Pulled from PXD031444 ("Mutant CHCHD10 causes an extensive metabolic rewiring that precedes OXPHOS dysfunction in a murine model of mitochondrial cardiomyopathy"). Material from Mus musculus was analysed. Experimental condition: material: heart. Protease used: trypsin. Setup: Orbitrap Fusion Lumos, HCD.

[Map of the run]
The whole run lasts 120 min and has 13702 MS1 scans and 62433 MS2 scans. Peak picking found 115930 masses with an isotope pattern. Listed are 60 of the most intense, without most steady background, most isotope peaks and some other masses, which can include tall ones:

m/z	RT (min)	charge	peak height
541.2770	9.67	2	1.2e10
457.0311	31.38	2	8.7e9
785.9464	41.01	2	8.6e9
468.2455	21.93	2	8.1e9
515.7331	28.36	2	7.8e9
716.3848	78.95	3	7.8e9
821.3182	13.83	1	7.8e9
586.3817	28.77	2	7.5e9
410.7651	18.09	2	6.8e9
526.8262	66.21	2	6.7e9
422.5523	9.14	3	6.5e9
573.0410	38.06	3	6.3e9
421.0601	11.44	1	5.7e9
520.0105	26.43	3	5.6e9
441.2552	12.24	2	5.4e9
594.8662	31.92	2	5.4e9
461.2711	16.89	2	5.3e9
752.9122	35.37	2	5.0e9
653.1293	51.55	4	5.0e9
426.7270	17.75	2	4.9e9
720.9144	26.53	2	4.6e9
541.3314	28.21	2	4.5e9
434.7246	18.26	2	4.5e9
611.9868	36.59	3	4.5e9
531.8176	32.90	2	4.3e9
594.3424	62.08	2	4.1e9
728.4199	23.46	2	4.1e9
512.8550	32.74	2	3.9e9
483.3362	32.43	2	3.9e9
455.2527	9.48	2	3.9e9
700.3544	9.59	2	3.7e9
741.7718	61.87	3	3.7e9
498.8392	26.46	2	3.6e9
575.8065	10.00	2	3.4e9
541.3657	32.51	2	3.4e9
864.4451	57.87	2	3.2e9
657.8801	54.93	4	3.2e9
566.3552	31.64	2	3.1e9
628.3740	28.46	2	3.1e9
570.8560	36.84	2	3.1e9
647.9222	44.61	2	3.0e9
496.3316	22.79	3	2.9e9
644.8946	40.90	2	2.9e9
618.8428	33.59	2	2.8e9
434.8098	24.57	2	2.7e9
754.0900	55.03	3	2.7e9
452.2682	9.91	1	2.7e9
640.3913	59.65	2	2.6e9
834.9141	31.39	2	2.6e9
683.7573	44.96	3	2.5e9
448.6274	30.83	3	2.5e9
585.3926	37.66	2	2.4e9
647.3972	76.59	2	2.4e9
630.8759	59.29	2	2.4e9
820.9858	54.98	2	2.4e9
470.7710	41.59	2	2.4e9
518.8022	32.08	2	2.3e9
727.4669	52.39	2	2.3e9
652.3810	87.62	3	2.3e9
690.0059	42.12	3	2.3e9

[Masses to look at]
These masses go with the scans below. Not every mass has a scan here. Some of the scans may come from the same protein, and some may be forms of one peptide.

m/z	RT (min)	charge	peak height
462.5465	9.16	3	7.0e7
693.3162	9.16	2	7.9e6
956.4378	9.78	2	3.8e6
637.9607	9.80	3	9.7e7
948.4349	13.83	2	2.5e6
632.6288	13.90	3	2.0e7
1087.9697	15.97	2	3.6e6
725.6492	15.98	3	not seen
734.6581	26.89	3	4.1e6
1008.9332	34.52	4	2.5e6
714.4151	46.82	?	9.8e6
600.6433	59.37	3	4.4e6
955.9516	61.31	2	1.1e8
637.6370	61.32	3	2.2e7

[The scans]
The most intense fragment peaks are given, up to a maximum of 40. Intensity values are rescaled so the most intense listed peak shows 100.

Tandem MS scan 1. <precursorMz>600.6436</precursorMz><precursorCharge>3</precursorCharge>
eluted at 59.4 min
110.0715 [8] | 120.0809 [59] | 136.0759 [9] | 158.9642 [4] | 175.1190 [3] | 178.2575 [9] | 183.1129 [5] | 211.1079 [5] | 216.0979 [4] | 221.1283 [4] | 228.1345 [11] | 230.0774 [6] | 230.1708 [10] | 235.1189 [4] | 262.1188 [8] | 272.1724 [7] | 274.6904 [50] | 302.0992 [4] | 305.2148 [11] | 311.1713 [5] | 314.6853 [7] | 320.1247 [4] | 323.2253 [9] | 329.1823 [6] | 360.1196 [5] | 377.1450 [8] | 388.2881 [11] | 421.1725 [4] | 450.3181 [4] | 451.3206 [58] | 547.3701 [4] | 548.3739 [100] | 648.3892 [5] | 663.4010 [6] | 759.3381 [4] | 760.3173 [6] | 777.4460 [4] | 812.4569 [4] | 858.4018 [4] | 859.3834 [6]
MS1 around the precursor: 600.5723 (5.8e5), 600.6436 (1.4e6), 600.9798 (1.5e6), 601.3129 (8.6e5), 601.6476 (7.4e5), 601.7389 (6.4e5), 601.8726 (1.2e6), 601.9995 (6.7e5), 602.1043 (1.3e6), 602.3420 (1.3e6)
Peptide matches:
  LNTFGDEVFNDPK(+304.21) (0.99)
Ion assignments:
120.0809 → immonium F
211.1079 → b2-NH3+
216.0979 → NT internal
228.1345 → b2+
230.0774 → ND internal
262.1188 → FN internal
274.6904 → y2++
302.0992 → GDE internal
305.2148 → cleaved tag
311.1713 → b3-H2O+
320.1247 → FGD internal
329.1823 → b3+
377.1450 → FND internal
421.1725 → TFGD internal
451.3206 → y1+
548.3739 → y2+
663.4010 → y3+
759.3381 → b7-H2O+
760.3173 → b7-NH3+
777.4460 → y4+
858.4018 → b8-H2O+
859.3834 → b8-NH3+

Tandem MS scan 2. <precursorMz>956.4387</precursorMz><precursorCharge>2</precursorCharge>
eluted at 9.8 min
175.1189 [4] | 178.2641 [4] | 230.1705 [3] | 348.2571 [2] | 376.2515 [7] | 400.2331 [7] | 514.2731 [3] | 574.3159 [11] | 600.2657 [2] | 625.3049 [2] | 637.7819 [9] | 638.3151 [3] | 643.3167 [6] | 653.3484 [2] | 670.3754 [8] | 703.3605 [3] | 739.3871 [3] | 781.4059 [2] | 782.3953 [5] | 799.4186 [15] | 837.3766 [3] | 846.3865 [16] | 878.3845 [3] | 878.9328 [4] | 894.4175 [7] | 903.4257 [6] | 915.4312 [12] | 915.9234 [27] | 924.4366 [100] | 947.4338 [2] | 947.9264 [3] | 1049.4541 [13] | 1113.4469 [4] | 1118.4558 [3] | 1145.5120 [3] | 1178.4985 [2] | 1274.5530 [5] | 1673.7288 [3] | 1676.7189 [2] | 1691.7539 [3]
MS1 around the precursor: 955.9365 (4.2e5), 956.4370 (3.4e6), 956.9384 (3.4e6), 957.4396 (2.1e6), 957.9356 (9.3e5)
Peptide matches:
  (+304.21)-AM(+15.99)DEC(+57.02)ADEGGRPQR (0.99)
Ion assignments:
175.1189 → y1+
348.2571 → a1+
376.2515 → b1+
400.2331 → y3+
574.3159 → b3-CH4SO+
637.7819 → y11++
638.3151 → b3+
653.3484 → y6-NH3+
670.3754 → y6+
703.3605 → b4-CH4SO+
781.4059 → y7-H2O+
782.3953 → y7-NH3+
799.4186 → y7+
924.4366 → p-CH4SO++
947.4338 → p-H2O++
947.9264 → p-NH3++
1049.4541 → b7-CH4SO+
1113.4469 → b7+
1145.5120 → y10+
1178.4985 → b8-CH4SO+
1274.5530 → y11+

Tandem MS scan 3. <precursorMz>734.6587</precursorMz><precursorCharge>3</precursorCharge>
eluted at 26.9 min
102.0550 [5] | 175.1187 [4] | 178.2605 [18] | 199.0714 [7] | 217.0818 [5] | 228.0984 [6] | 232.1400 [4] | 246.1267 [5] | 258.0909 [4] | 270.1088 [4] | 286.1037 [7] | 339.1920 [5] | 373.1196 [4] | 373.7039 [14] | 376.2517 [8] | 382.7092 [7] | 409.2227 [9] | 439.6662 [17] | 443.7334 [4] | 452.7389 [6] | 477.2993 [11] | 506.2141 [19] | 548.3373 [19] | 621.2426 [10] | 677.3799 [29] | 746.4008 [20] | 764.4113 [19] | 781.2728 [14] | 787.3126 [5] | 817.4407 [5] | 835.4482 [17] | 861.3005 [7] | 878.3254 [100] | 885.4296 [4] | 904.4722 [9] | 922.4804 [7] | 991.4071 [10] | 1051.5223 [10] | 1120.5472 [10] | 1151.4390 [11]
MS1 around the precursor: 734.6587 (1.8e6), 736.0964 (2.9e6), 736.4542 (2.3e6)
Peptide matches:
  (+304.21)-ATAESASEC(+57.02)LPC(+57.02)DC(+57.02)NGR (0.99)
Ion assignments:
102.0550 → immonium E
175.1187 → y1+
199.0714 → ES-H2O internal
217.0818 → ES internal
232.1400 → y2+
258.0909 → PC(+57.02) internal
373.1196 → PC(+57.02)D internal
376.2517 → b1+
439.6662 → y7++
477.2993 → b2+
506.2141 → y4+
548.3373 → b3+
621.2426 → y5+
677.3799 → b4+
746.4008 → b5-H2O+
764.4113 → b5+
781.2728 → y6+
817.4407 → b6-H2O+
835.4482 → b6+
861.3005 → y7-NH3+
878.3254 → y7+
904.4722 → b7-H2O+
922.4804 → b7+
991.4071 → y8+
1051.5223 → b8+
1151.4390 → y9+

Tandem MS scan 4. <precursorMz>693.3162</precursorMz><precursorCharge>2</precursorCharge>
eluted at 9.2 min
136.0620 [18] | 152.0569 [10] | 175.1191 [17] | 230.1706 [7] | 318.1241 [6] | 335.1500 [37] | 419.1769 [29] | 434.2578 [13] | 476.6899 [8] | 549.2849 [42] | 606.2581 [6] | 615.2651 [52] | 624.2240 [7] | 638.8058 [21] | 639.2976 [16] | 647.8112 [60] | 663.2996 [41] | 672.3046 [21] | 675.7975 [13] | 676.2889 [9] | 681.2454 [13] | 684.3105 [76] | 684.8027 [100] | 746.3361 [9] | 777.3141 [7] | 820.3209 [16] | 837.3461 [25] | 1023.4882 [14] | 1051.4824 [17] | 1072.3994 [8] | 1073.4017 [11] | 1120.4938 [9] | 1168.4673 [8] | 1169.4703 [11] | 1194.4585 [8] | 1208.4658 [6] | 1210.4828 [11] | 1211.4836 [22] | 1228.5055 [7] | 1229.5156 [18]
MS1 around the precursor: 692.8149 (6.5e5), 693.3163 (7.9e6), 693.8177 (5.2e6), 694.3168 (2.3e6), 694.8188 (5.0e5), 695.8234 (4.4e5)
Peptide matches:
  (+304.21)-EDGRC(+57.02)EC(+57.02)R (0.99)
Ion assignments:
175.1191 → y1+
318.1241 → y2-NH3+
335.1500 → y2+
419.1769 → y6++
434.2578 → b1+
476.6899 → y7++
549.2849 → b2+
606.2581 → b7++
624.2240 → y4+
684.3105 → p-H2O++
684.8027 → p-NH3++
820.3209 → y6-NH3+
837.3461 → y6+
1023.4882 → a6+
1051.4824 → b6+

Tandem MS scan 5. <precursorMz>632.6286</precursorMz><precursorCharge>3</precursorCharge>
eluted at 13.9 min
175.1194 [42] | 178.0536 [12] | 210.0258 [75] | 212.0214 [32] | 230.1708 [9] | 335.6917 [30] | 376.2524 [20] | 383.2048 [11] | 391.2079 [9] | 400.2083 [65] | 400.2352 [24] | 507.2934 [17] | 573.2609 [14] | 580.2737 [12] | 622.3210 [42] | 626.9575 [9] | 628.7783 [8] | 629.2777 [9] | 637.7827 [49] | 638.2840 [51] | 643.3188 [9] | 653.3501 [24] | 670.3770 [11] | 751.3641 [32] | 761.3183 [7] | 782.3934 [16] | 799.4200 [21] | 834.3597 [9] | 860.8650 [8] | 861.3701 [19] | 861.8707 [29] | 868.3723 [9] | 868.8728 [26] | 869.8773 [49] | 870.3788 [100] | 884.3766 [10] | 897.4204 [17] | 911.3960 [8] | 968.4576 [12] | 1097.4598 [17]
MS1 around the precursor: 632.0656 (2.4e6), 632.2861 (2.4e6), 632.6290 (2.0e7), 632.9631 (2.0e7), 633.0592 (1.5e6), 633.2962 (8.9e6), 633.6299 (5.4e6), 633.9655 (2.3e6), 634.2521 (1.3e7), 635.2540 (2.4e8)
Relative to scan 2, the neutral mass is about 16.00 Da lighter. Recurring here: that scan's b1+, y1+, y3+, y6+, y7+ and y11++. Shifted by that mass: that scan's b3+ to 622.3210, b7+ to 1097.4598.
Peptide matches:
  (+304.21)-AMDEC(+57.02)ADEGGRPQR (0.99)
Ion assignments:
175.1194 → y1+
335.6917 → y6++
376.2524 → b1+
383.2048 → y3-NH3+
391.2079 → y7-H2O++
400.2352 → y3+
507.2934 → b2+
573.2609 → y10++
622.3210 → b3+
626.9575 → p-NH3+++
628.7783 → y11-H2O++
629.2777 → y11-H2O++ isotope
637.7827 → y11++
638.2840 → y11++ isotope
653.3501 → y6-NH3+
670.3770 → y6+
751.3641 → b4+
782.3934 → y7-NH3+
799.4200 → y7+
897.4204 → y8-NH3+
911.3960 → b5+
968.4576 → y9-NH3+
1097.4598 → b7+

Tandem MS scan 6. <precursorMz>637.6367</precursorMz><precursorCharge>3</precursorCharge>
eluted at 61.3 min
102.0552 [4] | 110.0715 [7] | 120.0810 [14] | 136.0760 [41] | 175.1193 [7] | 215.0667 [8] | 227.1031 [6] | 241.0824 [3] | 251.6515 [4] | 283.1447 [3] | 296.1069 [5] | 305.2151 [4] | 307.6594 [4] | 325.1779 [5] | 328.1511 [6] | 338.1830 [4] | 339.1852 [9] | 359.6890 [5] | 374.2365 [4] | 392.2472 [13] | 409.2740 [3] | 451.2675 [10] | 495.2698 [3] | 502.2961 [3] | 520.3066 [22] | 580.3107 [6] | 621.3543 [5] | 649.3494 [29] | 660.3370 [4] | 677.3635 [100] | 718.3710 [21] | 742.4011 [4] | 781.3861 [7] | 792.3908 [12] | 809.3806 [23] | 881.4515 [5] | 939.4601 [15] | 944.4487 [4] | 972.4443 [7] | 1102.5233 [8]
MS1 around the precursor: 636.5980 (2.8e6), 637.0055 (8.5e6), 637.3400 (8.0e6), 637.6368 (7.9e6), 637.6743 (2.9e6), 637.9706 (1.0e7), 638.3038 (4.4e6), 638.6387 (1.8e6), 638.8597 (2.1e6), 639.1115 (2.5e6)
Peptide matches:
  (+304.21)-SQEC(+57.02)YFDPELYR (0.99)
Ion assignments:
102.0552 → immonium E
120.0810 → immonium F
136.0760 → immonium Y
175.1193 → y1+
227.1031 → PE internal
305.2151 → cleaved tag
338.1830 → y2+
339.1852 → y5++
392.2472 → b1+
451.2675 → y3+
502.2961 → b2-H2O+
520.3066 → b2+
580.3107 → y4+
621.3543 → a3+
649.3494 → b3+
660.3370 → y5-NH3+
677.3635 → y5+
781.3861 → a4+
792.3908 → y6+
809.3806 → b4+
939.4601 → y7+
944.4487 → a5+
972.4443 → b5+
1102.5233 → y8+

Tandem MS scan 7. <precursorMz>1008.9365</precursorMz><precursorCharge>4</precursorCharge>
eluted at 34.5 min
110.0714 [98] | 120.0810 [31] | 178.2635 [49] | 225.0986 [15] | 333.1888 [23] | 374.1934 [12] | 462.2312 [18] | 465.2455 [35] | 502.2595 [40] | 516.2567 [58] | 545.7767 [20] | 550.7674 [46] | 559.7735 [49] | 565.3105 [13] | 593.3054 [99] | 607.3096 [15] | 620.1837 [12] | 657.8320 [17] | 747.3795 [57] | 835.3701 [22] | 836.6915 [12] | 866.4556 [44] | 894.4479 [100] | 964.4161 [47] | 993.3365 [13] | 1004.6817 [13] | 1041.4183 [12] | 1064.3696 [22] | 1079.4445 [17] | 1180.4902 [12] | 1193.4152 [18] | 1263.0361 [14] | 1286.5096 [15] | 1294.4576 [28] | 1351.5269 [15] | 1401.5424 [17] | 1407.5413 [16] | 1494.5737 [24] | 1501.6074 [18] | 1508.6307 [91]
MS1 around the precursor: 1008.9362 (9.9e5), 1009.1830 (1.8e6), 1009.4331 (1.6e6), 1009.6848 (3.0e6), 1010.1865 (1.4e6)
Peptide matches:
  (+304.21)-C(+57.02)QPGFHSLTEAGC(+57.02)RPC(+57.02)SC(+57.02)DPSGSTDEC(+57.02)NVETGR (0.90)
Ion assignments:
110.0714 → immonium H
120.0810 → immonium F
225.0986 → HS internal
333.1888 → y3+
462.2312 → y4+
465.2455 → b1+
516.2567 → b6++
550.7674 → b7-H2O++
559.7735 → b7++
565.3105 → a2+
593.3054 → b2+
607.3096 → b8-H2O++
620.1837 → PC(+57.02)SC(+57.02)D internal
657.8320 → b9-H2O++
747.3795 → b4+
835.3701 → y7+
866.4556 → a5+
894.4479 → b5+
964.4161 → y8+
1004.6817 → p-NH3++++
1079.4445 → y9+
1180.4902 → y10+
1263.0361 → b19++
1286.5096 → y23++
1401.5424 → y25++
1501.6074 → y27++
1508.6307 → y14+

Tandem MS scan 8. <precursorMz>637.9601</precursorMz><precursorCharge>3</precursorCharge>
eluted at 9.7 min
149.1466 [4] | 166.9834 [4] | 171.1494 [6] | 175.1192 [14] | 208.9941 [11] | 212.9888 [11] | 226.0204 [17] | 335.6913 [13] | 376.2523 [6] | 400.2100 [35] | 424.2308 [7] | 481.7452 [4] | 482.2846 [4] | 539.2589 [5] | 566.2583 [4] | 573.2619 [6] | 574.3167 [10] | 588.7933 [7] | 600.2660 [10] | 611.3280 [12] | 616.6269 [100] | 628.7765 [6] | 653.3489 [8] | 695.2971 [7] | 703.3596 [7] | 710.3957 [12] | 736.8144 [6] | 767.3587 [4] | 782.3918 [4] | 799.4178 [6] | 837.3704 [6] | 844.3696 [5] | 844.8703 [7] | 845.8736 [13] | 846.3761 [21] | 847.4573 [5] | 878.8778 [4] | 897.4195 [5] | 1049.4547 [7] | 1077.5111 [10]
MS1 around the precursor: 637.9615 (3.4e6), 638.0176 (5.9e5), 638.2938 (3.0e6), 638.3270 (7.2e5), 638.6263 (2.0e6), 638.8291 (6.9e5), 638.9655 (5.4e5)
The same neutral mass as scan 2, in a different charge state and at about the same time. The peaks in common include that scan's b1+, y1+ and y7+.
Peptide matches:
  (+304.21)-AM(+15.99)DEC(+57.02)ADEGGRPQR (0.90)
Ion assignments:
175.1192 → y1+
335.6913 → y6++
376.2523 → b1+
400.2100 → y7++
573.2619 → y10++
574.3167 → b3-CH4SO+
616.6269 → p-CH4SO+++
628.7765 → y11-H2O++
653.3489 → y6-NH3+
695.2971 → y12++
703.3596 → b4-CH4SO+
767.3587 → b4+
782.3918 → y7-NH3+
799.4178 → y7+
897.4195 → y8-NH3+
1049.4547 → b7-CH4SO+

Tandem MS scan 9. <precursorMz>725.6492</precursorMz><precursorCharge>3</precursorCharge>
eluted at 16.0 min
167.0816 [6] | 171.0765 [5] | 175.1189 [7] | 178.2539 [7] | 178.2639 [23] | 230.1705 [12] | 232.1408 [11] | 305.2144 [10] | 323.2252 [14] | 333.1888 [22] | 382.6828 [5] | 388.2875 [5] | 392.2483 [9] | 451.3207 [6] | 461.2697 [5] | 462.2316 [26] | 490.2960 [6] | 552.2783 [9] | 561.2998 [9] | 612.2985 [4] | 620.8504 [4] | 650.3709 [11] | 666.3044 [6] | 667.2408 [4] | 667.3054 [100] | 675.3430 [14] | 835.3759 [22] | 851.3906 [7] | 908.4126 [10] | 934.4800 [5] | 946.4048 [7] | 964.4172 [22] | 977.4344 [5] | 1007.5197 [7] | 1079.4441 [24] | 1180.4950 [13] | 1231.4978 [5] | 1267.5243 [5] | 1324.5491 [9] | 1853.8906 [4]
Against scan 7, this peptide measures about 1857.79 Da lighter. The peaks in common include that scan's y3+, y4+, y7+, y8+, y9+ and y10+.
Peptide matches:
  (+304.21)-SC(+57.02)DPSGSTDEC(+57.02)NVETGR (0.99)
Ion assignments:
175.1189 → y1+
232.1408 → y2+
305.2144 → cleaved tag
333.1888 → y3+
392.2483 → b1+
462.2316 → y4+
552.2783 → b2+
561.2998 → y5+
667.3054 → b3+
675.3430 → y6+
835.3759 → y7+
851.3906 → b5+
908.4126 → b6+
946.4048 → y8-H2O+
964.4172 → y8+
977.4344 → b7-H2O+
1079.4441 → y9+
1180.4950 → y10+
1267.5243 → y11+
1324.5491 → y12+

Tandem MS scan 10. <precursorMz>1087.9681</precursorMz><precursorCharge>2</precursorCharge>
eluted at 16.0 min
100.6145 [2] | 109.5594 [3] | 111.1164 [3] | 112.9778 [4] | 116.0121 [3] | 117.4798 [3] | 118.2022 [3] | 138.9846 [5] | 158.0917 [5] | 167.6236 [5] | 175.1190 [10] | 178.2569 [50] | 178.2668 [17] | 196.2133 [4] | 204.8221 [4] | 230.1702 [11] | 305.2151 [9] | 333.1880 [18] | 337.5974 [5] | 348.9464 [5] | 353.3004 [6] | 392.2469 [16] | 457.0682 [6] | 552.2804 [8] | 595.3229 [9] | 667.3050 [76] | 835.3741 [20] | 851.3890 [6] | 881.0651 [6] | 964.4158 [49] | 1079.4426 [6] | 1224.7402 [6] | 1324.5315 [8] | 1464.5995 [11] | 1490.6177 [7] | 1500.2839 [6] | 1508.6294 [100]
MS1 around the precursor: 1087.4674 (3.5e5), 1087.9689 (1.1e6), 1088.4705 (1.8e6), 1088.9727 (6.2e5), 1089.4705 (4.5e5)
Same neutral mass as scan 9, at another charge and at about the same time. The peaks in common include that scan's b2+, b3+, b5+, y1+, y3+, y7+, y8+ and y9+.
Peptide matches:
  (+304.21)-SC(+57.02)DPSGSTDEC(+57.02)NVETGR (0.99)
Ion assignments:
158.0917 → y1-NH3+
175.1190 → y1+
305.2151 → cleaved tag
333.1880 → y3+
392.2469 → b1+
552.2804 → b2+
667.3050 → b3+
835.3741 → y7+
851.3890 → b5+
964.4158 → y8+
1079.4426 → y9+
1490.6177 → y14-H2O+
1508.6294 → y14+

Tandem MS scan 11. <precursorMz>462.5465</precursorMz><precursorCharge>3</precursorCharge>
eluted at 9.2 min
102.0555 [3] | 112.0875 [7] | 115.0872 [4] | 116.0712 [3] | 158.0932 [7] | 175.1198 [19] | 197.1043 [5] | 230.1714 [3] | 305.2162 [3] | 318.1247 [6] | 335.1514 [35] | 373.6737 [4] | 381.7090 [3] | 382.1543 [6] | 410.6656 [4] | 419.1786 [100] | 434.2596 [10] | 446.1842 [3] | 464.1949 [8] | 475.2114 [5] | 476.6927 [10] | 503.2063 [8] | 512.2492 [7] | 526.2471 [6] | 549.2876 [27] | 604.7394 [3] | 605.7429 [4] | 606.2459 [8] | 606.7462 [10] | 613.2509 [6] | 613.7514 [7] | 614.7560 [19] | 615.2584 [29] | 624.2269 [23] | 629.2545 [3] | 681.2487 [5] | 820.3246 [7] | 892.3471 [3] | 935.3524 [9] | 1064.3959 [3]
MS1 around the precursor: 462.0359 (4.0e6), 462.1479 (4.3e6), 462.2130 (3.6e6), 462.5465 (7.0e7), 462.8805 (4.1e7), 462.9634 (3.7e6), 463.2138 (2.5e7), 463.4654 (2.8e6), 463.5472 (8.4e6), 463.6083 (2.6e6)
Same neutral mass as scan 4, in a different charge state and at about the same time. The peaks in common include that scan's b1+, b2+, y1+, y2+, y4+, y6++ and y7++.
Peptide matches:
  (+304.21)-EDGRC(+57.02)EC(+57.02)R (0.99)
Ion assignments:
102.0555 → immonium E
112.0875 → immonium R-NH3
158.0932 → y1-NH3+
175.1198 → y1+
305.2162 → cleaved tag
318.1247 → y2-NH3+
335.1514 → y2+
381.7090 → b4++
382.1543 → y5-NH3++
410.6656 → y6-NH3++
419.1786 → y6++
434.2596 → b1+
446.1842 → y3-H2O+
464.1949 → y3+
476.6927 → y7++
503.2063 → GRC(+57.02)E internal
526.2471 → b6++
549.2876 → b2+
624.2269 → y4+
820.3246 → y6-NH3+
935.3524 → y7-NH3+

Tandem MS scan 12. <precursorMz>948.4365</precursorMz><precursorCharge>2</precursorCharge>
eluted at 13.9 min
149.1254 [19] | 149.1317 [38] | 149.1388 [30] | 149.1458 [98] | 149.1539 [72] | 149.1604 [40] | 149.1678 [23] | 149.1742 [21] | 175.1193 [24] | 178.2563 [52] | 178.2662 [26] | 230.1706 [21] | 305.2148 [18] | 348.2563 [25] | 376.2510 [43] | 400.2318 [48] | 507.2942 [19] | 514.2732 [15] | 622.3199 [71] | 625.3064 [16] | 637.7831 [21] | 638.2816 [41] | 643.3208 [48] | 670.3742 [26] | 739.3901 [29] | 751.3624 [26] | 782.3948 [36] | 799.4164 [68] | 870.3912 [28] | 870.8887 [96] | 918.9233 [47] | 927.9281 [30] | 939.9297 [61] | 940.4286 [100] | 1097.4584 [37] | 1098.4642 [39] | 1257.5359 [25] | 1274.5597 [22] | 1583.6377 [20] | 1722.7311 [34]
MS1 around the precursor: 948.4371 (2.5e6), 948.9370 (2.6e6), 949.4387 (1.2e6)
Same neutral mass as scan 5, in a different charge state and at about the same time. Recurring here: that scan's b3+, b4+, b7+, y1+, y3+, y6+, y7+ and y11++.
Peptide matches:
  (+304.21)-AMDEC(+57.02)ADEGGRPQR (0.99)
Ion assignments:
175.1193 → y1+
305.2148 → cleaved tag
348.2563 → a1+
376.2510 → b1+
400.2318 → y3+
507.2942 → b2+
622.3199 → b3+
637.7831 → y11++
670.3742 → y6+
751.3624 → b4+
782.3948 → y7-NH3+
799.4164 → y7+
939.9297 → p-NH3++
940.4286 → p-NH3++ isotope
1097.4584 → b7+
1098.4642 → b7+ isotope
1257.5359 → y11-NH3+
1274.5597 → y11+

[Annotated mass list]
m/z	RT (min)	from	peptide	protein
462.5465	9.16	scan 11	(+304.21)-EDGRC(+57.02)EC(+57.02)R	a variant or close relative of Lamc1
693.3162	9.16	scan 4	(+304.21)-EDGRC(+57.02)EC(+57.02)R	a variant or close relative of Lamc1
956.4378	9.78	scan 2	(+304.21)-AM(+15.99)DEC(+57.02)ADEGGRPQR	Lamc1
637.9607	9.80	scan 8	(+304.21)-AM(+15.99)DEC(+57.02)ADEGGRPQR	Lamc1
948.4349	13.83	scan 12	(+304.21)-AMDEC(+57.02)ADEGGRPQR	Lamc1
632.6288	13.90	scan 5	(+304.21)-AMDEC(+57.02)ADEGGRPQR	Lamc1
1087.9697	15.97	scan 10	(+304.21)-SC(+57.02)DPSGSTDEC(+57.02)NVETGR	a variant or close relative of Lamc1
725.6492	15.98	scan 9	(+304.21)-SC(+57.02)DPSGSTDEC(+57.02)NVETGR	a variant or close relative of Lamc1
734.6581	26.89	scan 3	(+304.21)-ATAESASEC(+57.02)LPC(+57.02)DC(+57.02)NGR	a variant or close relative of Lamc1
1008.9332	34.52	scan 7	(+304.21)-C(+57.02)QPGFHSLTEAGC(+57.02)RPC(+57.02)SC(+57.02)DPSGSTDEC(+57.02)NVETGR	a variant or close relative of Lamc1
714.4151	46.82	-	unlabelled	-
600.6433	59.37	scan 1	LNTFGDEVFNDPK(+304.21)	a variant or close relative of Lamc1
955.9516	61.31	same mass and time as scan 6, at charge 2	(+304.21)-SQEC(+57.02)YFDPELYR	Lamc1
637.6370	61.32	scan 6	(+304.21)-SQEC(+57.02)YFDPELYR	Lamc1

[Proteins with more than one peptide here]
- Scans 1, 2, 3, 4, 5, 6, 7, 8, 9, 10, 11 and 12: 7 peptides of Laminin subunit gamma-1 (Lamc1, P02468) or of its close relatives.